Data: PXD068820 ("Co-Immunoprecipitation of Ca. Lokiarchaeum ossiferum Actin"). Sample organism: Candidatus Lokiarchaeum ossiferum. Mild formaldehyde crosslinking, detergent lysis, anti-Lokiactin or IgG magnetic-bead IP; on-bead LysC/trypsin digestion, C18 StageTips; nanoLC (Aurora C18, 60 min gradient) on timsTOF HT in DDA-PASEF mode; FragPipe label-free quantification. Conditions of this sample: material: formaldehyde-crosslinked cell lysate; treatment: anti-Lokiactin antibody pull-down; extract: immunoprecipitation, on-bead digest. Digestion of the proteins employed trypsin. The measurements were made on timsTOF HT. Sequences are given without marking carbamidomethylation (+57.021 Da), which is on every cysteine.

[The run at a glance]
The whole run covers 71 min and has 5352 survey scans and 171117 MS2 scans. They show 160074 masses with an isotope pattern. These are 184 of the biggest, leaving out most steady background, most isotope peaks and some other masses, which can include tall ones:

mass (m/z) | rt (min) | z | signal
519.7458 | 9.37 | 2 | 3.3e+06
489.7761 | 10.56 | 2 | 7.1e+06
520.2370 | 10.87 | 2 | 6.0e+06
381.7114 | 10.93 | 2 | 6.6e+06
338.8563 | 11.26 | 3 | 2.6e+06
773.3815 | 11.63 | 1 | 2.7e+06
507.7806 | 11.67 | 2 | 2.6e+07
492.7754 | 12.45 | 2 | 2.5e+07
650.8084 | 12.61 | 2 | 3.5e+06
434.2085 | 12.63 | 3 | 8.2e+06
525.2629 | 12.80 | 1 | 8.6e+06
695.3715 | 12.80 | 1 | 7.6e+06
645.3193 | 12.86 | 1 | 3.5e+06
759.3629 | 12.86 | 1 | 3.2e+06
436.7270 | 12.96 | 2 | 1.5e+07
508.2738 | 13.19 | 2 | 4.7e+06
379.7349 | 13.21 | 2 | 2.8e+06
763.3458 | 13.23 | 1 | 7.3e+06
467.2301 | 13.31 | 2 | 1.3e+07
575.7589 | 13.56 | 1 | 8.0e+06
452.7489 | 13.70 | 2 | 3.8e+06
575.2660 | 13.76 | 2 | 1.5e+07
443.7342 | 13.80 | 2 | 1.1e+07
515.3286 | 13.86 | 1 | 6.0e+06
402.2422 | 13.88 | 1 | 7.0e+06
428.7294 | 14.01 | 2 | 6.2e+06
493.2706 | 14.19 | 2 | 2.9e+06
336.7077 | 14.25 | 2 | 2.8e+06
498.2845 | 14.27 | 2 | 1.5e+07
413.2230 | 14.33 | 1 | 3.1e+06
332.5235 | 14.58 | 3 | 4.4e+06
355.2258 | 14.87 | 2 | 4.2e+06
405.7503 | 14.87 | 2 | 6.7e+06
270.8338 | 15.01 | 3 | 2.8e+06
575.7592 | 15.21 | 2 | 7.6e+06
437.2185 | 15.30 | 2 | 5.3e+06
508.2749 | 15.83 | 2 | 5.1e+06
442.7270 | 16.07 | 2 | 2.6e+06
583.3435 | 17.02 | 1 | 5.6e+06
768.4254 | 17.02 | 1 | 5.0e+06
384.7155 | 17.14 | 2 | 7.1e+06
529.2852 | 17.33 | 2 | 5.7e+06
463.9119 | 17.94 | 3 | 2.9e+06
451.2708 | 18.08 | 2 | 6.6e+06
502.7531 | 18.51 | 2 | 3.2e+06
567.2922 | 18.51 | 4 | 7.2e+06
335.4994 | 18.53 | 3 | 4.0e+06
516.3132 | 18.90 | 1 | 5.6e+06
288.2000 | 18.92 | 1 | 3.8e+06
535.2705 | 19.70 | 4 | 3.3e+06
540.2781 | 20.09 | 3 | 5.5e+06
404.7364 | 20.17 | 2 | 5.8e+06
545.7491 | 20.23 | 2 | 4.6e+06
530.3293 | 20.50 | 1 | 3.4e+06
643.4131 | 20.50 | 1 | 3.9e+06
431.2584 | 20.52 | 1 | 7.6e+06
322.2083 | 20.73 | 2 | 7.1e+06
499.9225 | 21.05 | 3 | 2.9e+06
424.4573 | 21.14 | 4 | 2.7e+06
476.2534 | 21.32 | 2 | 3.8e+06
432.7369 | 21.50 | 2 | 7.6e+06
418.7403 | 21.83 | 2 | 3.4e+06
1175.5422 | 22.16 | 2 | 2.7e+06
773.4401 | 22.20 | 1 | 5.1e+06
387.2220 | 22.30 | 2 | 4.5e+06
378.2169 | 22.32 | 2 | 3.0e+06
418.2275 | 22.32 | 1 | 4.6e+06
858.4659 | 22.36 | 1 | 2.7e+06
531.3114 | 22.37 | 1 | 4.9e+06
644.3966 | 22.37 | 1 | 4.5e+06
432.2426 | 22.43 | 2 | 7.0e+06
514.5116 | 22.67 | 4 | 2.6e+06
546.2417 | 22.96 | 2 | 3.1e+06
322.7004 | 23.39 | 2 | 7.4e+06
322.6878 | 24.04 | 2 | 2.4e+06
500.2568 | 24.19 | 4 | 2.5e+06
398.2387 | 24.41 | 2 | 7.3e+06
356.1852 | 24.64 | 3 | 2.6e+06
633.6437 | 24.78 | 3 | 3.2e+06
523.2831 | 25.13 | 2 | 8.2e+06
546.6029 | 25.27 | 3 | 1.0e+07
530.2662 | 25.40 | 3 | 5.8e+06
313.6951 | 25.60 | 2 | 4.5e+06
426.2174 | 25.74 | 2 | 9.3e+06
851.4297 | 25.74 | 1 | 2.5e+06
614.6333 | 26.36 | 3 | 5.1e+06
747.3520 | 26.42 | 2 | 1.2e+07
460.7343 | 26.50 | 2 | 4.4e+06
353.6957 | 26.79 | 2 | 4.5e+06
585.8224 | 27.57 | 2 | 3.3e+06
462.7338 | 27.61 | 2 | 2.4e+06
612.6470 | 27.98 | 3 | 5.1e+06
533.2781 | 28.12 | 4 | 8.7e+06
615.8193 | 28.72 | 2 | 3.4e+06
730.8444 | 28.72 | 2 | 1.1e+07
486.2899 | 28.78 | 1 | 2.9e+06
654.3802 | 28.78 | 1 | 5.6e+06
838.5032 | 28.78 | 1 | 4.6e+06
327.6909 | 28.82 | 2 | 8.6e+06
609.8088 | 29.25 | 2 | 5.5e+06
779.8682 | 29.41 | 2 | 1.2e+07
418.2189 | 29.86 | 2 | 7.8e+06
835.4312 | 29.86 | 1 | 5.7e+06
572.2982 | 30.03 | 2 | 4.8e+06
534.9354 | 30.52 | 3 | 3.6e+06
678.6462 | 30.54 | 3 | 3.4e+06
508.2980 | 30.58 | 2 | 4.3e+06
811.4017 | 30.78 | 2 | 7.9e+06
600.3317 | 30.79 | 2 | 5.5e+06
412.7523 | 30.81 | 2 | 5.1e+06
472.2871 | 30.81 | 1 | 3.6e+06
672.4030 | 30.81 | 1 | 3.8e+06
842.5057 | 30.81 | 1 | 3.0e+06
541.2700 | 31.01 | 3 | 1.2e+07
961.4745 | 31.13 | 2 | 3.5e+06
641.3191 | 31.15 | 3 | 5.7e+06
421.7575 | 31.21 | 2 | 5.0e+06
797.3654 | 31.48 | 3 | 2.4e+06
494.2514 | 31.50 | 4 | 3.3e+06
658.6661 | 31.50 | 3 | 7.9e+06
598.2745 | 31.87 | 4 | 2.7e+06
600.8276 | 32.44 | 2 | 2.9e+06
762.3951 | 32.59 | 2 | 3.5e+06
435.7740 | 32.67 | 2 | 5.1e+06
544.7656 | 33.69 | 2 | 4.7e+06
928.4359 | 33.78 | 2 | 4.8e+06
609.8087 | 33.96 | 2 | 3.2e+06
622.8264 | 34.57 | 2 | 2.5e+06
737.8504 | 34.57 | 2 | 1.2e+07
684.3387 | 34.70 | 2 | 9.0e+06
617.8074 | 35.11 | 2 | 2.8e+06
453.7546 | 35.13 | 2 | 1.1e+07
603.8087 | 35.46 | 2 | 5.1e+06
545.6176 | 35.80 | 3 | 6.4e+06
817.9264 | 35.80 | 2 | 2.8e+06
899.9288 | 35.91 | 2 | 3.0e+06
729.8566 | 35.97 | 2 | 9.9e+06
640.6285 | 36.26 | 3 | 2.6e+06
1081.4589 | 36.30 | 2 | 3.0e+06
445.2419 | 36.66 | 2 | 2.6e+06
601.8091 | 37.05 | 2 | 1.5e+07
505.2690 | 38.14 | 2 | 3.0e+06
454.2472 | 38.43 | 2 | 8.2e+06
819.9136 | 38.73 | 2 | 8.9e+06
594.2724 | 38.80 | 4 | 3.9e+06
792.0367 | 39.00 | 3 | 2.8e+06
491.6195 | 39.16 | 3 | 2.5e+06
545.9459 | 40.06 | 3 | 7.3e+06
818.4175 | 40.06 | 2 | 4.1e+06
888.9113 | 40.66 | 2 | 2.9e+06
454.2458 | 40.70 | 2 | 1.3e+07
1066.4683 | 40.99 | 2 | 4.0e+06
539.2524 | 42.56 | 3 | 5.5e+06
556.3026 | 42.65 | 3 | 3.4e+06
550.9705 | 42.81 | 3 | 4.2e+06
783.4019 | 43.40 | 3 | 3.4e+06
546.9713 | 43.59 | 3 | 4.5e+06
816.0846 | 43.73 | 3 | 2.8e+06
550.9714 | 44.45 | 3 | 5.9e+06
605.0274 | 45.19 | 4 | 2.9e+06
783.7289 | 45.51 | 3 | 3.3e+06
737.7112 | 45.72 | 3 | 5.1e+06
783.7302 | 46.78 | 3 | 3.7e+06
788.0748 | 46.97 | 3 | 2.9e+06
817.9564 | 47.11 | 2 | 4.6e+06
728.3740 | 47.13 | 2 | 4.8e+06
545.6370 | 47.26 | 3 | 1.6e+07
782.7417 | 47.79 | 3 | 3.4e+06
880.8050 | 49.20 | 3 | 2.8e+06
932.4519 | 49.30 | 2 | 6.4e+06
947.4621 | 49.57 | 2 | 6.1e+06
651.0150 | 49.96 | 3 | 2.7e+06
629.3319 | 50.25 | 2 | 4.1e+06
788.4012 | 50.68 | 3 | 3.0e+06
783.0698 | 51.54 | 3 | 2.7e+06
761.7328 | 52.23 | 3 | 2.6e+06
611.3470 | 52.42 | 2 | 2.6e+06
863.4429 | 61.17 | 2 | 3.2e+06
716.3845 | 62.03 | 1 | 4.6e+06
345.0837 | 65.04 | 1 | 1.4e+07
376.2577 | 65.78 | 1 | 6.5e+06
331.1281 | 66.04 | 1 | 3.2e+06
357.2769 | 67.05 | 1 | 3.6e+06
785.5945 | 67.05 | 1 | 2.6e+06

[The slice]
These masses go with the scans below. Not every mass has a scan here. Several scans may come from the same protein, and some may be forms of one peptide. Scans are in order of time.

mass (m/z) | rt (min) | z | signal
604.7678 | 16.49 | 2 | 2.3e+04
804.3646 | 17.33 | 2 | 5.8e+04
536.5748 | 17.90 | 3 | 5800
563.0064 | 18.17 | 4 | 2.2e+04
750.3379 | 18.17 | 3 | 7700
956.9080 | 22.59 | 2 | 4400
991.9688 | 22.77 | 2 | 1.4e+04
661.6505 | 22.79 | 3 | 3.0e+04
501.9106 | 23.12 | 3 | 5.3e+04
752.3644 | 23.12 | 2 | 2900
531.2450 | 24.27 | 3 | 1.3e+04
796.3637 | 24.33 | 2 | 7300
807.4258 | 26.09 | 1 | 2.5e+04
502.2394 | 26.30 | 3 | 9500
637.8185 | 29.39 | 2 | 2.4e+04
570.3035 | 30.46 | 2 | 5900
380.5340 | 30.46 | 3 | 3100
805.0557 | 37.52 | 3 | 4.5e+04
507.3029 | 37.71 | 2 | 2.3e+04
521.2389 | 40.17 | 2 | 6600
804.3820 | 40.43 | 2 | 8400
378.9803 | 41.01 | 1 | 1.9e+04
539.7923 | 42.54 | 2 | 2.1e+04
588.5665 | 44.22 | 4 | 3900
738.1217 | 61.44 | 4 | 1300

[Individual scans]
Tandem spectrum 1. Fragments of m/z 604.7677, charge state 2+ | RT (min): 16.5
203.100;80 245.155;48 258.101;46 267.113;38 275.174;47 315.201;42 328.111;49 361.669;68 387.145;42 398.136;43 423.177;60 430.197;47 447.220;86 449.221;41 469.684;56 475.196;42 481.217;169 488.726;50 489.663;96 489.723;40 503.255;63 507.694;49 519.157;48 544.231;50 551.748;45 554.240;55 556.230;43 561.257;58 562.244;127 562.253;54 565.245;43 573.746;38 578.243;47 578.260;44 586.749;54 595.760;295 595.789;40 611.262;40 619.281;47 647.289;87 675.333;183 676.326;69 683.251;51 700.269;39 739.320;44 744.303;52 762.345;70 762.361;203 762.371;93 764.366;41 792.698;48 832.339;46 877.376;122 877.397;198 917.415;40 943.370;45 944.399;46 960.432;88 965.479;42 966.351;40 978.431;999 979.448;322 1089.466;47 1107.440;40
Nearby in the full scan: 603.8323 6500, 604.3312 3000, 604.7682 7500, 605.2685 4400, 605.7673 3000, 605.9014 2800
Suggested sequence: TETDSLDGDQK
Estimated confidence: 0.99
Other possibilities: none close
Protein: Transcription regulator TrmB N-terminal domain-containing protein (NEF87_001274, A0ABY6HQY6)
Ions assigned: y9+ (978.43); precursor-H2O++ (595.76); y7+ (762.36); y8+ (877.40); y6+ (675.33); y9-NH3++ (481.22); y5+ (562.24); y9-H2O+ (960.43); b6+ (647.29); y4+ (447.22); a2+ (203.10); y10++ (554.24); b7-H2O+ (744.30); y5-H2O+ (544.23); y2+ (275.17); y4-NH3+ (430.20); y10-H2O+ (1089.47); y9++ (489.72)

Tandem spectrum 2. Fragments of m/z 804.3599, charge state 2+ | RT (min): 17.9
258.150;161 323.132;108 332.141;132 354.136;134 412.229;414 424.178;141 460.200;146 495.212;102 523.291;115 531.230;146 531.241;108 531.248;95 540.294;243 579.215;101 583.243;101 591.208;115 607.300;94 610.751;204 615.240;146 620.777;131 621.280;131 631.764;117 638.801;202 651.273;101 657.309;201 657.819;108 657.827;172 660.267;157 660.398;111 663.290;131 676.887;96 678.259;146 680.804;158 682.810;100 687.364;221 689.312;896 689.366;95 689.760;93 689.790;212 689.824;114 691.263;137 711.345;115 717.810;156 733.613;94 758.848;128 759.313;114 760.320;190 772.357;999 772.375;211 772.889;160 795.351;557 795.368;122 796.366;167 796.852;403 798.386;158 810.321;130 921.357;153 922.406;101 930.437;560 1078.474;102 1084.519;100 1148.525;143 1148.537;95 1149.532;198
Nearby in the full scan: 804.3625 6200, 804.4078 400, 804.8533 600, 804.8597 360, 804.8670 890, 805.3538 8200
Suggested sequence: TETQAM(+15.99)NEFQHQK
Estimated confidence: 0.99
Other possibilities: none close
Protein: Transcription regulator TrmB N-terminal domain-containing protein (NEF87_001274, A0ABY6HQY6)
Ions assigned: precursor-CH4SO++ (772.36); y11++ (689.31); y7+ (930.44); precursor-H2O++ (795.35); y3+ (412.23); y4+ (540.29); y5+ (687.36); y10++ (638.80); y11-CH4SO++ (657.31); y9+ iso1 (1149.53); y11-NH3++ (680.80); y6-H2O+ (798.39); b6-H2O+ (660.27); b8+ (921.36); b4+ (460.20); y9+ (1148.53); b3+ (332.14); b5+ (531.24); y9-CH4SO+ (1084.52)

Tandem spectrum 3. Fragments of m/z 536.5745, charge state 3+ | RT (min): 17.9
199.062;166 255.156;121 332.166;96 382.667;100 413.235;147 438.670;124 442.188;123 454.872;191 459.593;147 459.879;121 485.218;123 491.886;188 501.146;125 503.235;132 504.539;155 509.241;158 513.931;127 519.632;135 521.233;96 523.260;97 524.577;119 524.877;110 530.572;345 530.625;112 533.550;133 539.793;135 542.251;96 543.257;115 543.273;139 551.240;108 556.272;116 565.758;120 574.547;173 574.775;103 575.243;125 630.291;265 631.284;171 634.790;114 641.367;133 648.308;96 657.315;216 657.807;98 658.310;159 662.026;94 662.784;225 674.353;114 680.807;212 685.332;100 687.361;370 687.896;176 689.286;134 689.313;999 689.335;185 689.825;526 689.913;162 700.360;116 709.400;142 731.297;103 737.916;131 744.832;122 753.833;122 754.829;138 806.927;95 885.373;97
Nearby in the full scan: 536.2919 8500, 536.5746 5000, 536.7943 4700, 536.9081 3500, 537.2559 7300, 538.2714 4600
Suggested sequence: TETQAM(+15.99)NEFQHQK
Estimated confidence: 0.90
Other possibilities: none close
Protein: Transcription regulator TrmB N-terminal domain-containing protein (NEF87_001274, A0ABY6HQY6)
Ions assigned: y11++ (689.31); y5+ (687.36); precursor-H2O+++ (530.57); y11-CH4SO++ (657.32); y11-NH3++ (680.81); b4-H2O+ (442.19); y12++ (753.83); y12-H2O++ (744.83); y11+++ (459.88); y9-H2O++ (565.76); b12++ (731.30); y4-NH3+ (523.26)

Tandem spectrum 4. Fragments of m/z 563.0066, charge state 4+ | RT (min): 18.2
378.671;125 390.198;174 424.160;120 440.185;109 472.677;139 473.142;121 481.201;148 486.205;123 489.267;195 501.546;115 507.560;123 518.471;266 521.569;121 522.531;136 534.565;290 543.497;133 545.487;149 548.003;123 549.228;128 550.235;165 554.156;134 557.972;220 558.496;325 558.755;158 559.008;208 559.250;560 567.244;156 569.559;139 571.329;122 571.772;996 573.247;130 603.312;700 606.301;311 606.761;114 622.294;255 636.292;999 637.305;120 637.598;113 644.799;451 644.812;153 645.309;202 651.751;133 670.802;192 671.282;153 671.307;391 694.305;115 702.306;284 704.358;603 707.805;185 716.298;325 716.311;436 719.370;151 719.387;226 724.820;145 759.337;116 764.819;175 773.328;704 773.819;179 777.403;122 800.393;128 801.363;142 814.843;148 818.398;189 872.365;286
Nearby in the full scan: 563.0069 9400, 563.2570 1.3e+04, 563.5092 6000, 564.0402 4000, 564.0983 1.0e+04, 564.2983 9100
Suggested sequence: YRQTGLGHNDECNTNVNEK
Estimated confidence: 0.99
Other possibilities: none close
Protein: Transcription regulator TrmB N-terminal domain-containing protein (NEF87_001274, A0ABY6HQY6)
Ions assigned: b11++ (636.29); b10++ (571.77); b13++ (773.33); y5+ (603.31); y6+ (704.36); b12++ (716.31); precursor-H2O++++ (558.50); b5+ (606.30); b15-NH3++ (872.37); b6+ (719.39); precursor-NH3++++ iso1 (559.01); y4+ (489.27); y7+ (818.40); b12-NH3++ (707.81); b13-NH3++ (764.82); y3+ (390.20); precursor-NH3++++ (558.76); y8-NH3++ (481.20); b14-H2O++ (814.84); y7-NH3+ (801.36); y7-H2O+ (800.39); internal GHND (424.16)

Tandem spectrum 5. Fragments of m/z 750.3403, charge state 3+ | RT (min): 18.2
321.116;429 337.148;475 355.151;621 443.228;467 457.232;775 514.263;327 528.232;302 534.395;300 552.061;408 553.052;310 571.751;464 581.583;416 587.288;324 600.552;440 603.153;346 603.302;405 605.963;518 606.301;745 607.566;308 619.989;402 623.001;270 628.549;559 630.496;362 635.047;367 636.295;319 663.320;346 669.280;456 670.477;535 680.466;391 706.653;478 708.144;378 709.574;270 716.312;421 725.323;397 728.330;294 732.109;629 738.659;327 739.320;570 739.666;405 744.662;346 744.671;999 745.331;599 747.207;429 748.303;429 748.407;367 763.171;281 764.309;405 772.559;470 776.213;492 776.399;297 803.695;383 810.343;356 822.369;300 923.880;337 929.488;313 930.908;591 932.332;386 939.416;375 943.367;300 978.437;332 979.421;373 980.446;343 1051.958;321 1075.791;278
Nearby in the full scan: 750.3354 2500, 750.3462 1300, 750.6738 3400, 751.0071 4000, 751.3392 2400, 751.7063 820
Same neutral mass as scan 4, at another charge and at about the same time. Shared peaks include scan 4's b5+, b11++, b12++ and y5+.
Suggested sequence: YRQTGLGHNDECNTNVNEK
Estimated confidence: 0.90
Other possibilities: none close
Protein: Transcription regulator TrmB N-terminal domain-containing protein (NEF87_001274, A0ABY6HQY6)
Ions assigned: b8++ (457.23); b5+ (606.30); b12++ (716.31); y5+ (603.30); b13-H2O++ (764.31); precursor-NH3+++ (744.66); y8+ (978.44); b9++ (514.26); b18++ (1051.96); b11++ (636.30); y14++ (822.37); b7+ (776.40)

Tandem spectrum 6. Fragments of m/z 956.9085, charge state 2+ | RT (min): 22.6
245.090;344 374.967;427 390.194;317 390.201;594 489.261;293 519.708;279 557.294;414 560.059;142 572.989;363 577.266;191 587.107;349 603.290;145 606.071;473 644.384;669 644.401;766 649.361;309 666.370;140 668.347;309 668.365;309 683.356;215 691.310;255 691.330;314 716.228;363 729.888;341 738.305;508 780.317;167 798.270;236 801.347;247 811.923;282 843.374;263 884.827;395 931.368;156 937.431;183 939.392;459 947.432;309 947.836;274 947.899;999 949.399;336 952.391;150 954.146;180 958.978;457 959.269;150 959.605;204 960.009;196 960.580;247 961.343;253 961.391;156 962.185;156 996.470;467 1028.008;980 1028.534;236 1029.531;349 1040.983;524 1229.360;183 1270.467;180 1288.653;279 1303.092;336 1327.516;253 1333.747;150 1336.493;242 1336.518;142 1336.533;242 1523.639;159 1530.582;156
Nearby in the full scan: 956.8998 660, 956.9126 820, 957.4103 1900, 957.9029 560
Suggested sequence: (-17.03)-QTGLGHNDECNTNVNEK
Estimated confidence: 0.90
Other possibilities: none close
Protein: Transcription regulator TrmB N-terminal domain-containing protein (NEF87_001274, A0ABY6HQY6)
Ions assigned: precursor-H2O++ (947.90); y3+ (390.20); y4+ (489.26); b7+ (691.31); y11+ (1336.53); b6+ (577.27); y8-NH3+ (961.39); y13+ (1530.58)

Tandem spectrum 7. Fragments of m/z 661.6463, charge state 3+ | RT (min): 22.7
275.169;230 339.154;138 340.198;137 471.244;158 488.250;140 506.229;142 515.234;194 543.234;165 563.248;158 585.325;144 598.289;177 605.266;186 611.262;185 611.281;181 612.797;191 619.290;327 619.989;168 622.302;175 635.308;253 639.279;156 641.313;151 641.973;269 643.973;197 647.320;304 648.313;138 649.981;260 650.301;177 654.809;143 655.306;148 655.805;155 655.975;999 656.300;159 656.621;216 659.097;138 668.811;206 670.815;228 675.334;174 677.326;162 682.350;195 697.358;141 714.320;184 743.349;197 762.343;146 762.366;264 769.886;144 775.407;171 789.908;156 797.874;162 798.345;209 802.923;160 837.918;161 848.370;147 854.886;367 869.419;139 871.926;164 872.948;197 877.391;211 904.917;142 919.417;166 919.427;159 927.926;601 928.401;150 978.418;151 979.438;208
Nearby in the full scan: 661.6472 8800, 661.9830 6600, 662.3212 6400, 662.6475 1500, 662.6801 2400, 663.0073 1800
Against scan 1, this peptide measures about 774.40 Da heavier. Recurring here: that scan's y2+, y6+, y7+, y8+ and y9+.
Suggested sequence: KNQEFKTETDSLDGDQK
Estimated confidence: 0.99
Other possibilities: none close
Protein: Transcription regulator TrmB N-terminal domain-containing protein (NEF87_001274, A0ABY6HQY6)
Ions assigned: precursor-NH3+++ (655.98); y16++ (927.93); b15++ (854.89); b5+ (647.32); y7+ (762.37); y2+ (275.17); y8+ (877.39); y14-NH3++ (798.35); y12++ (668.81); b10++ (611.28); y6+ (675.33); b6+ (775.41); y16-NH3++ (919.42); y14-H2O++ (797.87); b11++ iso2 (655.81); y9+ (978.42); b11++ iso1 (655.31); b11++ (654.81)

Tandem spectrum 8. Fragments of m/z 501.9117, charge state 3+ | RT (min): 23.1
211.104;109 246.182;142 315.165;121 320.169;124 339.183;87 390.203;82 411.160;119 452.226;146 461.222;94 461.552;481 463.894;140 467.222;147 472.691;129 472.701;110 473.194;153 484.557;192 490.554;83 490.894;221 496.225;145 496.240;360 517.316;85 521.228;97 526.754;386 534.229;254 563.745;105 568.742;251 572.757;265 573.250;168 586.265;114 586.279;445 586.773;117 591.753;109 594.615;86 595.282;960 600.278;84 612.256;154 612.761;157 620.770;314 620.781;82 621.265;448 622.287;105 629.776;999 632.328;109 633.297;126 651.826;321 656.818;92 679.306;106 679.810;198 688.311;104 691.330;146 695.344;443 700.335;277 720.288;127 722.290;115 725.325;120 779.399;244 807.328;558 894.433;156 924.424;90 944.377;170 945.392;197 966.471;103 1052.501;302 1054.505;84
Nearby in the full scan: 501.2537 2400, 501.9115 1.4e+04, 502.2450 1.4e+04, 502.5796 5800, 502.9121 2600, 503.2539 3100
Suggested sequence: NSLHSADFDRDVK
Estimated confidence: 0.99
Other possibilities: none close
Protein: Transcription regulator TrmB N-terminal domain-containing protein (NEF87_001274, A0ABY6HQY6)
Ions assigned: b11++ (629.78); y10++ (595.28); b11-NH3++ (621.27); y10-H2O++ (586.28); y12++ (695.34); y9++ (526.75); precursor-NH3+++ (496.24); y11++ (651.83); b11-H2O++ (620.77); y9+ (1052.50); internal DFDR (534.23); y6+ (779.40); y7+ (894.43); b4+ (452.23); y2+ (246.18); y12+++ (463.89); b3+ (315.17); b7+ (725.33); internal HSAD (411.16); y10-NH3++ (586.77); y5+ (632.33); b12++ (679.31); b10-NH3++ (563.75); y4+ (517.32); y6++ (390.20)

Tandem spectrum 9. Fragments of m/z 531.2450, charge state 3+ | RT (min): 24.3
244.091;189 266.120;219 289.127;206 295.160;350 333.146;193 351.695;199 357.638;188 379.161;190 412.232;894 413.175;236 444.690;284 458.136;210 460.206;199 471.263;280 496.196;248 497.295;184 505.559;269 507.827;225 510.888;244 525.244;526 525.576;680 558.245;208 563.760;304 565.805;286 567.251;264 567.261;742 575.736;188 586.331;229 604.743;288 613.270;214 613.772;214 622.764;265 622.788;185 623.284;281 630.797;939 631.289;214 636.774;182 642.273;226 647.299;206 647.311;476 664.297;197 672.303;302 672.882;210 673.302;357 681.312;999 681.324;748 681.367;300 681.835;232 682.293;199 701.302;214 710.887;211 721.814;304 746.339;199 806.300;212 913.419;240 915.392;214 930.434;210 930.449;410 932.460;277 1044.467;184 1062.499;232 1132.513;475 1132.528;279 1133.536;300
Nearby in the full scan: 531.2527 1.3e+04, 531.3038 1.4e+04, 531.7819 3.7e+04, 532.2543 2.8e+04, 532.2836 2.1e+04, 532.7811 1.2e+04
Against scan 2, this peptide measures about 15.99 Da lighter. The peaks in common include scan 2's b4+, y3+ and y7+. Shifted by that mass, divided by the ion's charge: that scan's y9+ to 1132.51, y10++ to 630.80, y11++ to 681.31.
Suggested sequence: TETQAMNEFQHQK
Estimated confidence: 0.90
Other possibilities: none close
Protein: Transcription regulator TrmB N-terminal domain-containing protein (NEF87_001274, A0ABY6HQY6)
Ions assigned: y11++ (681.31); y10++ (630.80); y3+ (412.23); precursor-NH3+++ (525.58); precursor-H2O+++ (525.24); y9+ (1132.51); y7+ (930.45); y7-NH3+ (913.42); y9-NH3++ (558.25); b4+ (460.21); y8-NH3+ (1044.47)

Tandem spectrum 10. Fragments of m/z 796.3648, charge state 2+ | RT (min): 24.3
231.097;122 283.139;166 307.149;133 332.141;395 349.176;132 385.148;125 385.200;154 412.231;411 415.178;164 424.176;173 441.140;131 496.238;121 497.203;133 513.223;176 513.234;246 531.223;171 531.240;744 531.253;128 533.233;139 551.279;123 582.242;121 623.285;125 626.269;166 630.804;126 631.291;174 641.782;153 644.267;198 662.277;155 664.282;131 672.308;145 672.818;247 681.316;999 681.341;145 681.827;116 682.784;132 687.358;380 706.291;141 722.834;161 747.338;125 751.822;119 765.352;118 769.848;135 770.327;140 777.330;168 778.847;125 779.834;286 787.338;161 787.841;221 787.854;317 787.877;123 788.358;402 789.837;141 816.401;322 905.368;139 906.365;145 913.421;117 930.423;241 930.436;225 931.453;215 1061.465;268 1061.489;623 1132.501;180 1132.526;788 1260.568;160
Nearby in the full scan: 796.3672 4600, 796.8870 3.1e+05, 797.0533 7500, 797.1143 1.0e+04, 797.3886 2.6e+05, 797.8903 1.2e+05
Same neutral mass as scan 9, at another charge and at about the same time. Recurring here: that scan's y3+, y7+, y9+, y10++ and y11++.
Suggested sequence: TETQAMNEFQHQK
Estimated confidence: 0.99
Other possibilities: none close
Protein: Transcription regulator TrmB N-terminal domain-containing protein (NEF87_001274, A0ABY6HQY6)
Ions assigned: y11++ (681.32); y9+ (1132.53); b5+ (531.24); y8+ (1061.49); y3+ (412.23); precursor-NH3++ iso1 (788.36); b3+ (332.14); y5+ (687.36); y6+ (816.40); precursor-NH3++ (787.85); b5-H2O+ (513.23); y7+ (930.44); b6-H2O+ (644.27); y10+ (1260.57); b6+ (662.28); y11-H2O++ (672.31); b8+ iso1 (906.37); b8+ (905.37); y10++ (630.80); b2+ (231.10); y7-NH3+ (913.42)

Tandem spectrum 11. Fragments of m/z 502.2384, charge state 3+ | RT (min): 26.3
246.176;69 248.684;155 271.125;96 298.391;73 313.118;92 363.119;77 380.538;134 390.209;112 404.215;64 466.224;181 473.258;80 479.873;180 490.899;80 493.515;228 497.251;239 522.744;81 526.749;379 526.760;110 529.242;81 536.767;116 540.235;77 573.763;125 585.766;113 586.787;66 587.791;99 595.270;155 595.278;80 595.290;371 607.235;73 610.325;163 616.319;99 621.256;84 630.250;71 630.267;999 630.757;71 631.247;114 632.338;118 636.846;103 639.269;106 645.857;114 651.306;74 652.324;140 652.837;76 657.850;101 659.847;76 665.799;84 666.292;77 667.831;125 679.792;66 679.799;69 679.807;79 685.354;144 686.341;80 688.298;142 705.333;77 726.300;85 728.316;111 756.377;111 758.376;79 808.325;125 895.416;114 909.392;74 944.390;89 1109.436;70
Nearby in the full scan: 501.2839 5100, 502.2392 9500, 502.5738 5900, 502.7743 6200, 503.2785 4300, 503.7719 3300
Relative to scan 8, this peptide measures about 0.98 Da heavier. Shared peaks include that scan's y2+, y5+, y6++, y9++ and y10++. Moved by the same mass, divided by the ion's charge: that scan's b7+ to 726.30, b11++ to 630.27, b12++ to 679.80.
Suggested sequence: N(+0.98)SLHSADFDRDVK
Estimated confidence: 0.95
Other possibilities: none close
Protein: Transcription regulator TrmB N-terminal domain-containing protein (NEF87_001274, A0ABY6HQY6)
Ions assigned: b11++ (630.27); y9++ (526.75); y5+ (632.34); y6++ (390.21); b7+ (726.30); b11-H2O++ (621.26); y10++ (595.28); y12-H2O++ (686.34); b5+ (540.24); y2+ (246.18); b12++ (679.80)

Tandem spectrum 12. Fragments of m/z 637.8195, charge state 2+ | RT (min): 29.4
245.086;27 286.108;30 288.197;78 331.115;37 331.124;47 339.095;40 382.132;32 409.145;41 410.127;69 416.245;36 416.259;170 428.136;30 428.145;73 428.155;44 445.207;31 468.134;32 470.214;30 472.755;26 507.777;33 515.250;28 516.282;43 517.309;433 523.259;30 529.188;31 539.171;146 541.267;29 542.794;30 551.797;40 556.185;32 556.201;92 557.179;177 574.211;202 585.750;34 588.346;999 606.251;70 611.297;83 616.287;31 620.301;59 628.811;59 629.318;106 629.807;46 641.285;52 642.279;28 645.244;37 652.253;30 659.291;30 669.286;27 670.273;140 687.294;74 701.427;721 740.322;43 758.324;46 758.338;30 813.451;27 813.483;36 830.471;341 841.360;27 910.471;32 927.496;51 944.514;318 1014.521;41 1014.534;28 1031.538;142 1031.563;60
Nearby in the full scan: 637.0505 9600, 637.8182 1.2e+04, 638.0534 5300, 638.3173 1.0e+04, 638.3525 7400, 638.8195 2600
Suggested sequence: GDASNEIATQIR
Estimated confidence: 0.99
Other possibilities: none close
Protein: Transcription regulator TrmB N-terminal domain-containing protein (NEF87_001274, A0ABY6HQY6)
Ions assigned: y5+ (588.35); y6+ (701.43); y4+ (517.31); y7+ (830.47); y8+ (944.51); b6+ (574.21); b6-NH3+ (557.18); y3+ (416.26); y9+ (1031.54); b7-NH3+ (670.27); b6-H2O+ (556.20); y2+ (288.20); b7+ (687.29); b5-NH3+ (428.15); precursor-H2O++ (628.81); y8-NH3+ (927.50); b4+ (331.12); y9++ (516.28); b8-H2O+ (740.32); y9-NH3+ (1014.52); y10++ (551.80); y10-H2O++ (542.79); b8+ (758.34); y7-NH3+ (813.45); b9-H2O+ (841.36); b7-H2O+ (669.29); y8++ (472.76)

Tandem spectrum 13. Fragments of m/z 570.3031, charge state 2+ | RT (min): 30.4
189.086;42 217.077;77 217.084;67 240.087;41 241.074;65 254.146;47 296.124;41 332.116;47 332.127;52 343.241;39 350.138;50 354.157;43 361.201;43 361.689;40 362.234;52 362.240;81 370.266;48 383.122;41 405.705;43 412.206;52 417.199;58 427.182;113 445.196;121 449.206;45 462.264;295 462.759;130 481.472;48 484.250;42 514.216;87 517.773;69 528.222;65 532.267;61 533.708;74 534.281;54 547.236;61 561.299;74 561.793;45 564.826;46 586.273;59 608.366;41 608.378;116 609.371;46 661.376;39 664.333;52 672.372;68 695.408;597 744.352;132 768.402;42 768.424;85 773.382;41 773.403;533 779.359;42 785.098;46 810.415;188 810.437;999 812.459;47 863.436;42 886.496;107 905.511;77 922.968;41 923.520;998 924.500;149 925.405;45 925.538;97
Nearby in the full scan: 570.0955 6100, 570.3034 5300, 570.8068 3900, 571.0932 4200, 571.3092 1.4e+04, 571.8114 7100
Suggested sequence: SELDSFVSKK
Estimated confidence: 0.99
Other possibilities: none close
Protein: Transcription regulator TrmB N-terminal domain-containing protein (NEF87_001274, A0ABY6HQY6)
Ions assigned: y7+ (810.44); y8+ (923.52); y6+ (695.41); y8++ (462.26); b4+ (445.20); y5+ (608.38); b4-H2O+ (427.18); b5-H2O+ (514.22); y3+ (362.24); y8-H2O+ (905.51); precursor-H2O++ (561.30); b2+ (217.08); a4+ (417.20); internal DSFV (449.21); precursor-NH3++ (561.79); a2+ (189.09)

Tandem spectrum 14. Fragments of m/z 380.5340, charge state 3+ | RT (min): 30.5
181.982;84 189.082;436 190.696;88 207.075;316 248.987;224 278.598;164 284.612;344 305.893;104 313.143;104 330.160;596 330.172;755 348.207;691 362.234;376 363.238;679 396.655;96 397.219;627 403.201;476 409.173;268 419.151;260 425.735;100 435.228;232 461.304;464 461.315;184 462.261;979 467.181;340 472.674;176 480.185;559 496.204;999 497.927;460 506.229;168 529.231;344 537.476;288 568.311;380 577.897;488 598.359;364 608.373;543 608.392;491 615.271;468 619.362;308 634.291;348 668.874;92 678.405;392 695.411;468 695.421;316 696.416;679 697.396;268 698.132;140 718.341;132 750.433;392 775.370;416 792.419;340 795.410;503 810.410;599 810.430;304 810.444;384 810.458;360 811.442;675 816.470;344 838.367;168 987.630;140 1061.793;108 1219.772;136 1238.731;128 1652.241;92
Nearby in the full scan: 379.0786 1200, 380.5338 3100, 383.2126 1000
Same neutral mass as scan 13, at another charge and at about the same time. The peaks in common include scan 13's y3+, y5+, y6+, y7+ and y8++.
Suggested sequence: SELDSFVSKK
Estimated confidence: 0.99
Other possibilities: none close
Protein: Transcription regulator TrmB N-terminal domain-containing protein (NEF87_001274, A0ABY6HQY6)
Ions assigned: y8++ (462.26); y6++ (348.21); b3+ (330.16); y5+ (608.37); y6+ (695.41); y4+ (461.30); a2+ (189.08); y3+ (362.23); y7-H2O+ (792.42); y7+ (810.43)

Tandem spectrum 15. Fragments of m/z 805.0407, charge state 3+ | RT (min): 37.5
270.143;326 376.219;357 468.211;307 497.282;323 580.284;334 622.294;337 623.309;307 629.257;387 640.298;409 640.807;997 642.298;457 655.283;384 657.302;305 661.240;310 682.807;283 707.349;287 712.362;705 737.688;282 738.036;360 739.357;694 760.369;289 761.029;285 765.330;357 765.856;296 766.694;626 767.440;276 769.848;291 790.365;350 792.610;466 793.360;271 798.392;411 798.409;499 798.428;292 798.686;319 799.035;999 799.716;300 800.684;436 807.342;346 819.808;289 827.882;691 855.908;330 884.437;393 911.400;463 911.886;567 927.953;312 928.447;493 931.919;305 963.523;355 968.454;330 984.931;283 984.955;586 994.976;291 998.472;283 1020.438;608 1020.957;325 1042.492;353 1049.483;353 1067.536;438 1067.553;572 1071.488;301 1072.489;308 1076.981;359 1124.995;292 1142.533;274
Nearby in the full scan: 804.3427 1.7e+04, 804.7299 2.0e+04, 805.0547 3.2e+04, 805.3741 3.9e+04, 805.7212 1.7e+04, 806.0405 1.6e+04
Suggested sequence: DSLENSLHTHHEEYEFAINK
Estimated confidence: 0.99
Other possibilities: none close
Protein: Transcription regulator TrmB N-terminal domain-containing protein (NEF87_001274, A0ABY6HQY6)
Ions assigned: precursor-H2O+++ (799.04); y13++ (827.88); y19+++ (766.69); b17++ (1020.44); y16++ (984.96); y15++ iso1 (928.45); b15++ (911.40); y10++ (640.30); y7+ (884.44); b18++ (1076.98); b13++ (765.33); y17++ (1049.48); y15++ (927.95); b19-H2O++ (1125.00); b16++ (984.93); y18+++ (737.69); y9+ (1142.53)

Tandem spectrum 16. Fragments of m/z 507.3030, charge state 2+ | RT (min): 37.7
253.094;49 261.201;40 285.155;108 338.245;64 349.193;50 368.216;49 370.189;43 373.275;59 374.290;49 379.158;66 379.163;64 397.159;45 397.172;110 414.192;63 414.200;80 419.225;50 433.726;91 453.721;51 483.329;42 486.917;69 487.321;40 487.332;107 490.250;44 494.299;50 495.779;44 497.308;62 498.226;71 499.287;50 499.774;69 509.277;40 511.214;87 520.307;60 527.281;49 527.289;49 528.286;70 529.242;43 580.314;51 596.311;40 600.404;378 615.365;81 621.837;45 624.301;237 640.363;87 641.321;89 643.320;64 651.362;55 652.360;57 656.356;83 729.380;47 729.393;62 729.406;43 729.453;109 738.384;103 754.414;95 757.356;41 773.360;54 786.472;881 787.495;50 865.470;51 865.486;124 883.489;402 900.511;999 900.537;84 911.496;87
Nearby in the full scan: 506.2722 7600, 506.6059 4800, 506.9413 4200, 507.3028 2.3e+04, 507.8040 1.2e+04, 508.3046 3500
Suggested sequence: INGEINLIK
Estimated confidence: 0.99
Other possibilities: none close
Protein: Transcription regulator TrmB N-terminal domain-containing protein (NEF87_001274, A0ABY6HQY6)
Ions assigned: y8+ (900.51); y7+ (786.47); y8-NH3+ (883.49); y5+ (600.40); b6-NH3+ (624.30); b4-NH3+ (397.17); y6+ (729.45); b3+ (285.16); b7+ (754.41); b6+ (641.32); b4+ (414.20); y3+ (373.28); a5+ (499.29); b5+ (527.28); y4+ (487.32); b5-H2O+ (509.28)

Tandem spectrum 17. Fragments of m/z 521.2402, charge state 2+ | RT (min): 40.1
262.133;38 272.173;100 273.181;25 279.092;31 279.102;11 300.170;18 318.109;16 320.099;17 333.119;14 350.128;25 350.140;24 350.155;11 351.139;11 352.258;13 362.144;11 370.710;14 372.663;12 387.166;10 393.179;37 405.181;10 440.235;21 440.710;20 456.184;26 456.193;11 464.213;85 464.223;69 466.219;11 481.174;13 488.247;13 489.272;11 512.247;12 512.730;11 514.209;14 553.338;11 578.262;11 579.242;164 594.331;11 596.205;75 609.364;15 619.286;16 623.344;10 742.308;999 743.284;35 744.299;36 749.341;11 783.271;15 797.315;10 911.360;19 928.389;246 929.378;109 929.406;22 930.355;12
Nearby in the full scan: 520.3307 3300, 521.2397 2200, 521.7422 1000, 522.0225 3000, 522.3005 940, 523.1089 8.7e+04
Suggested sequence: LWYDAMDK
Estimated confidence: 0.99
Other possibilities: none close
Protein: Transcription regulator TrmB N-terminal domain-containing protein (NEF87_001274, A0ABY6HQY6)
Ions assigned: y6+ (742.31); y7+ (928.39); y5+ (579.24); a2+ (272.17); y4+ (464.21); y3+ (393.18); y7-NH3++ (456.18); y7-NH3+ (911.36); b2+ (300.17); internal DAM (318.11); internal YDAM (481.17); b4+ (578.26); precursor-NH3++ (512.73)

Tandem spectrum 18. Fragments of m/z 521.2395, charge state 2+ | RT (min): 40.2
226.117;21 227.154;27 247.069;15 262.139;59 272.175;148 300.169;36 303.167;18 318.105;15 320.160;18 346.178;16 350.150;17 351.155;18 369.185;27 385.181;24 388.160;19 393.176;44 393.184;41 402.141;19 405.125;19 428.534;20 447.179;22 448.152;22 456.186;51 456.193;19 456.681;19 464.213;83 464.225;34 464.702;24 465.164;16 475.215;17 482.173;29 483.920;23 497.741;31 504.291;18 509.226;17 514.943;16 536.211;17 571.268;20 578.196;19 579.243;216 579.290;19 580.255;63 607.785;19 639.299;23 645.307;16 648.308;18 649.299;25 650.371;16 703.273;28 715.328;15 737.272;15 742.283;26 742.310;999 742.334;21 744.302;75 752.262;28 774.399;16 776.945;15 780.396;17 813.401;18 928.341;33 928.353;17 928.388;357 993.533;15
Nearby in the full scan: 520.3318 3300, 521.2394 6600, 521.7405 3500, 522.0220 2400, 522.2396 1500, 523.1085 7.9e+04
The same precursor as scan 17 and at about the same time. Shared peaks include scan 17's b2+, y3+, y4+, y5+, y6+ and y7+.
Suggested sequence: LWYDAMDK
Estimated confidence: 0.99
Other possibilities: none close
Protein: Transcription regulator TrmB N-terminal domain-containing protein (NEF87_001274, A0ABY6HQY6)
Ions assigned: y6+ (742.31); y7+ (928.39); y5+ (579.24); a2+ (272.18); y4+ (464.21); y2+ (262.14); y7-NH3++ (456.19); y3+ (393.18); b2+ (300.17); b5+ (649.30); y7++ (464.70); internal WY (350.15); internal WYDA (536.21)

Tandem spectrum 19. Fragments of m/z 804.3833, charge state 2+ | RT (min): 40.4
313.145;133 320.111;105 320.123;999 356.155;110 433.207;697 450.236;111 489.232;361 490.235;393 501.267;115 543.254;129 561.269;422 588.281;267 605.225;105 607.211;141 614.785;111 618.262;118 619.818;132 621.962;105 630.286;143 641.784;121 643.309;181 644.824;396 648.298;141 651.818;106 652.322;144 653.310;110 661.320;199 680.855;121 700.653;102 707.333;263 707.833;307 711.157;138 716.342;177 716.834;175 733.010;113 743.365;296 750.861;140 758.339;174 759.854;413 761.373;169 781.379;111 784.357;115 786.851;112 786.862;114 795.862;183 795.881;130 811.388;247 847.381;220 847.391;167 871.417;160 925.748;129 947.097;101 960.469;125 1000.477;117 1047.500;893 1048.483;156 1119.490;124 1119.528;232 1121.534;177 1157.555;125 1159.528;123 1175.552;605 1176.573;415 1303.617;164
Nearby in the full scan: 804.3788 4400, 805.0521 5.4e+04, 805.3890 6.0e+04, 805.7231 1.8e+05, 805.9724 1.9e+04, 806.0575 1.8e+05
Suggested sequence: TTDKNSLHSADFDR at M+1
Estimated confidence: 0.30
Other possibilities: TTDKN(+0.98)SLHSADFDR (0.05); none of these (0.65)
The extra dalton could be deamidation or an isotope peak.
Protein: Transcription regulator TrmB N-terminal domain-containing protein (NEF87_001274, A0ABY6HQY6), if the peptide is right
Ions assigned for the first candidate: y9+ (1047.50); b7-NH3+ (743.37); y7+ (847.38); b13++ (716.83); y8+ (960.47)

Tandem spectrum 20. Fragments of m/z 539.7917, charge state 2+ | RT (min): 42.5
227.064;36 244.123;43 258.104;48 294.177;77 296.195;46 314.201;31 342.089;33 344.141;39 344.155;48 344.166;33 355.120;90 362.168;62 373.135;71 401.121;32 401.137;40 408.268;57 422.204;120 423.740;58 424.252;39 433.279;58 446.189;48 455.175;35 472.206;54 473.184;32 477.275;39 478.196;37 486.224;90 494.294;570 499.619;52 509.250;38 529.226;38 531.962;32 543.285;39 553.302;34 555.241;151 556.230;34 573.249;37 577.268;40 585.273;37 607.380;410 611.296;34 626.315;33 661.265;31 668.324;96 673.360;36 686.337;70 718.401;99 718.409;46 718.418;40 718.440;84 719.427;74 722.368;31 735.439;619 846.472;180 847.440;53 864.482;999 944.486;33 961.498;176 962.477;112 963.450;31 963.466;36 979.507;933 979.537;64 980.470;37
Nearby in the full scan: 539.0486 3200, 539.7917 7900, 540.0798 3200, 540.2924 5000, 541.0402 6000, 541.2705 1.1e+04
Suggested sequence: VDEQISLFK
Estimated confidence: 0.99
Other possibilities: none close
Protein: Transcription regulator TrmB N-terminal domain-containing protein (NEF87_001274, A0ABY6HQY6)
Ions assigned: y7+ (864.48); y8+ (979.51); y6+ (735.44); y4+ (494.29); y5+ (607.38); y7-H2O+ (846.47); y8-H2O+ (961.50); y8-NH3+ (962.48); y2+ (294.18); internal DEQ (373.14); y7-H2O++ (423.74); b4+ (472.21); y7-NH3+ (847.44); y6-NH3+ (718.41); b3+ (344.14); y4-NH3+ (477.28); b4-NH3+ (455.18)

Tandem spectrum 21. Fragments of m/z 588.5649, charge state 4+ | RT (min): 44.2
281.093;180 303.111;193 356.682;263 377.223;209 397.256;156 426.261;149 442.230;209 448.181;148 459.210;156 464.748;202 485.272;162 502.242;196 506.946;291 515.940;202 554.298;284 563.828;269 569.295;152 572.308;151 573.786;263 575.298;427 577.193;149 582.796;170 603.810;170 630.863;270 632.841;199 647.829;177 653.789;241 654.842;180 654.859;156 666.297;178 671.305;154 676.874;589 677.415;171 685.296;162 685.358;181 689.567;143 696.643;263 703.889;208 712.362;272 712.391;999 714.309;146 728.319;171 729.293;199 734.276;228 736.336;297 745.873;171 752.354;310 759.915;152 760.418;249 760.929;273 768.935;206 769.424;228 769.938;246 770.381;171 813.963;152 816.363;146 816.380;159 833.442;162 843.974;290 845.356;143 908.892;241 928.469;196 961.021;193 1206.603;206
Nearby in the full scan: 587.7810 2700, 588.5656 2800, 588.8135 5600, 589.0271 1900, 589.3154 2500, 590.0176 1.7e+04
Suggested sequence: IKGDASNEIATQIRDINDHLK
Estimated confidence: 0.90
Other possibilities: none close
Protein: Transcription regulator TrmB N-terminal domain-containing protein (NEF87_001274, A0ABY6HQY6)
Ions assigned: y12++ (712.39); y11++ (676.87); b6-H2O+ (554.30); y13-NH3++ (760.42); y12-NH3++ (703.89); y13++ (768.94); b9++ (464.75); b9+ (928.47); b5+ (485.27); y14++ (833.44); y3+ (397.26); y13-H2O++ (759.92); b6+ (572.31)

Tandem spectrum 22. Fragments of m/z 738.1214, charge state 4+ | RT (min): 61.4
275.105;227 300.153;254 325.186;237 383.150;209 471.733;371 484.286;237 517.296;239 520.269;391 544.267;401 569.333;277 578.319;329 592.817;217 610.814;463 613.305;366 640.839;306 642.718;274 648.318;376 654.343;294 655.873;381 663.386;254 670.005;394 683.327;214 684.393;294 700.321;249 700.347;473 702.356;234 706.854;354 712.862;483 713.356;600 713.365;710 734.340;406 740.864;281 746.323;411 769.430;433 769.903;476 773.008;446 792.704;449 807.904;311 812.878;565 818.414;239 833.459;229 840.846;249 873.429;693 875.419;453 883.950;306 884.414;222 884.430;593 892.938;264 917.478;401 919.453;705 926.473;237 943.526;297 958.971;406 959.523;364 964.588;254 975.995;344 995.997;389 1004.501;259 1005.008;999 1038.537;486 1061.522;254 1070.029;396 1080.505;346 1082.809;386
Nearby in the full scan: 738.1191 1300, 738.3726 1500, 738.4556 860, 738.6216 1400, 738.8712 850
Suggested sequence: EKLEAELEGLANDLSGEIN(+0.98)GNLQHNIK
Estimated confidence: 0.50
Other possibilities: EKLEAELEGLANDLSGEINGNLQHN(+0.98)IK (0.10); EKLEAELEGLANDLSGEINGN(+0.98)LQHNIK (0.10); EKLEAELEGLANDLSGEINGNLQ(+0.98)HNIK (0.05); none of these (0.25)
Localization is not certain.
Protein: Transcription regulator TrmB N-terminal domain-containing protein (NEF87_001274, A0ABY6HQY6), if the peptide is right
Ions assigned for the first candidate: b19-H2O++ (1005.01); y13++ iso1 (713.37); y17++ (919.45); y9+ (1038.54); y13++ (712.86); b6+ (700.35); y16-NH3++ (875.42); y19+++ (670.01); y19-NH3++ (996.00); b8++ (471.73); y17+++ (613.31); b13++ (706.85); y18++ (976.00); y11++ (640.84); y16++ (883.95); y19++ (1004.50); internal LEG (300.15); y15-NH3++ (818.41); b6-NH3+ (683.33)

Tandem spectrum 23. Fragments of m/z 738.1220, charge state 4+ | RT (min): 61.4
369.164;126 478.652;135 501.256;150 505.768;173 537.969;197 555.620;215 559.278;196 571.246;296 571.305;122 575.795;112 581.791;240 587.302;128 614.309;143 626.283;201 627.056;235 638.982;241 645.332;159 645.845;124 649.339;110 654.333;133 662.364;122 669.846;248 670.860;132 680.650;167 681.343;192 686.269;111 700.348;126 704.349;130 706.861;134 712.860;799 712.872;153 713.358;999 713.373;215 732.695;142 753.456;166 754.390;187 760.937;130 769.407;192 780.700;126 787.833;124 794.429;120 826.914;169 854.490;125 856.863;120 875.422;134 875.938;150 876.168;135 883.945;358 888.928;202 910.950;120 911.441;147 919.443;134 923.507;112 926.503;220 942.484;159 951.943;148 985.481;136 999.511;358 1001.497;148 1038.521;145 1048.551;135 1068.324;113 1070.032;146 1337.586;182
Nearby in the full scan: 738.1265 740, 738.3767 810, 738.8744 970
Suggested sequence: EKLEAELEGLANDLSGEIN(+0.98)GNLQHNIK
Estimated confidence: 0.85
Other possibilities: none of these (0.15)
Protein: Transcription regulator TrmB N-terminal domain-containing protein (NEF87_001274, A0ABY6HQY6)
Ions assigned: y13++ iso1 (713.36); y13++ (712.86); y16++ (883.95); b9+ (999.51); y14++ (769.41); b14-H2O++ (754.39); y15++ (826.91); b8+ (942.48); y9+ (1038.52); b13++ (706.86); y16-NH3++ (875.42); y17++ (919.44); y13-NH3++ (704.35); b6+ (700.35); b5+ (571.31); y17-NH3++ (910.95); y8+ (923.51); b12++ (649.34)

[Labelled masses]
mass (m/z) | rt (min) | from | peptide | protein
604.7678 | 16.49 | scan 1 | TETDSLDGDQK | Transcription regulator TrmB N-terminal domain-containing protein (A0ABY6HQY6)
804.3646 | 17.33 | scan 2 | TETQAM(+15.99)NEFQHQK | Transcription regulator TrmB N-terminal domain-containing protein (A0ABY6HQY6)
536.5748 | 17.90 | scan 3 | TETQAM(+15.99)NEFQHQK | Transcription regulator TrmB N-terminal domain-containing protein (A0ABY6HQY6)
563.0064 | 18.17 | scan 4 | YRQTGLGHNDECNTNVNEK | Transcription regulator TrmB N-terminal domain-containing protein (A0ABY6HQY6)
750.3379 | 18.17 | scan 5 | YRQTGLGHNDECNTNVNEK | Transcription regulator TrmB N-terminal domain-containing protein (A0ABY6HQY6)
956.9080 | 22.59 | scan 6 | (-17.03)-QTGLGHNDECNTNVNEK | Transcription regulator TrmB N-terminal domain-containing protein (A0ABY6HQY6)
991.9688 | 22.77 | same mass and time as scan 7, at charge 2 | KNQEFKTETDSLDGDQK | Transcription regulator TrmB N-terminal domain-containing protein (A0ABY6HQY6)
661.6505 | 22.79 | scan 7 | KNQEFKTETDSLDGDQK | Transcription regulator TrmB N-terminal domain-containing protein (A0ABY6HQY6)
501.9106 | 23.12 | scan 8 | NSLHSADFDRDVK | Transcription regulator TrmB N-terminal domain-containing protein (A0ABY6HQY6)
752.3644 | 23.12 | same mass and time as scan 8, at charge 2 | NSLHSADFDRDVK | Transcription regulator TrmB N-terminal domain-containing protein (A0ABY6HQY6)
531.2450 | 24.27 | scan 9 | TETQAMNEFQHQK | Transcription regulator TrmB N-terminal domain-containing protein (A0ABY6HQY6)
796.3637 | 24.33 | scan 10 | TETQAMNEFQHQK | Transcription regulator TrmB N-terminal domain-containing protein (A0ABY6HQY6)
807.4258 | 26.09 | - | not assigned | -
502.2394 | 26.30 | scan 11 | N(+0.98)SLHSADFDRDVK | Transcription regulator TrmB N-terminal domain-containing protein (A0ABY6HQY6)
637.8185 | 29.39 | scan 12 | GDASNEIATQIR | Transcription regulator TrmB N-terminal domain-containing protein (A0ABY6HQY6)
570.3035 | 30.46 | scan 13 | SELDSFVSKK | Transcription regulator TrmB N-terminal domain-containing protein (A0ABY6HQY6)
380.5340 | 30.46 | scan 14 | SELDSFVSKK | Transcription regulator TrmB N-terminal domain-containing protein (A0ABY6HQY6)
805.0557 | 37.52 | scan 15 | DSLENSLHTHHEEYEFAINK | Transcription regulator TrmB N-terminal domain-containing protein (A0ABY6HQY6)
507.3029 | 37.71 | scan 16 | INGEINLIK | Transcription regulator TrmB N-terminal domain-containing protein (A0ABY6HQY6)
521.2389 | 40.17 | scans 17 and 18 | LWYDAMDK | Transcription regulator TrmB N-terminal domain-containing protein (A0ABY6HQY6)
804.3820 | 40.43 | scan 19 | TTDKNSLHSADFDR at M+1 (only a guess) | Transcription regulator TrmB N-terminal domain-containing protein (A0ABY6HQY6), if the peptide is right
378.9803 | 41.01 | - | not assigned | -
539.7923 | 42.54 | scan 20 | VDEQISLFK | Transcription regulator TrmB N-terminal domain-containing protein (A0ABY6HQY6)
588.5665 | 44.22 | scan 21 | IKGDASNEIATQIRDINDHLK | Transcription regulator TrmB N-terminal domain-containing protein (A0ABY6HQY6)
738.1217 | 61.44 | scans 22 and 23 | EKLEAELEGLANDLSGEIN(+0.98)GNLQHNIK | Transcription regulator TrmB N-terminal domain-containing protein (A0ABY6HQY6)

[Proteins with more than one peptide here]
- Scans 1, 2, 3, 4, 5, 6, 7, 8, 9, 10, 11, 12, 13, 14, 15, 16, 17, 18, 20, 21 and 23: 14 peptides of Transcription regulator TrmB N-terminal domain-containing protein (NEF87_001274, A0ABY6HQY6). These scans cover residues 541-593, 604-642, 645-652, 657-677, 683-695, 727-735 and 749-770 of its 1050 residues. Scans 19 and 22 may belong here too.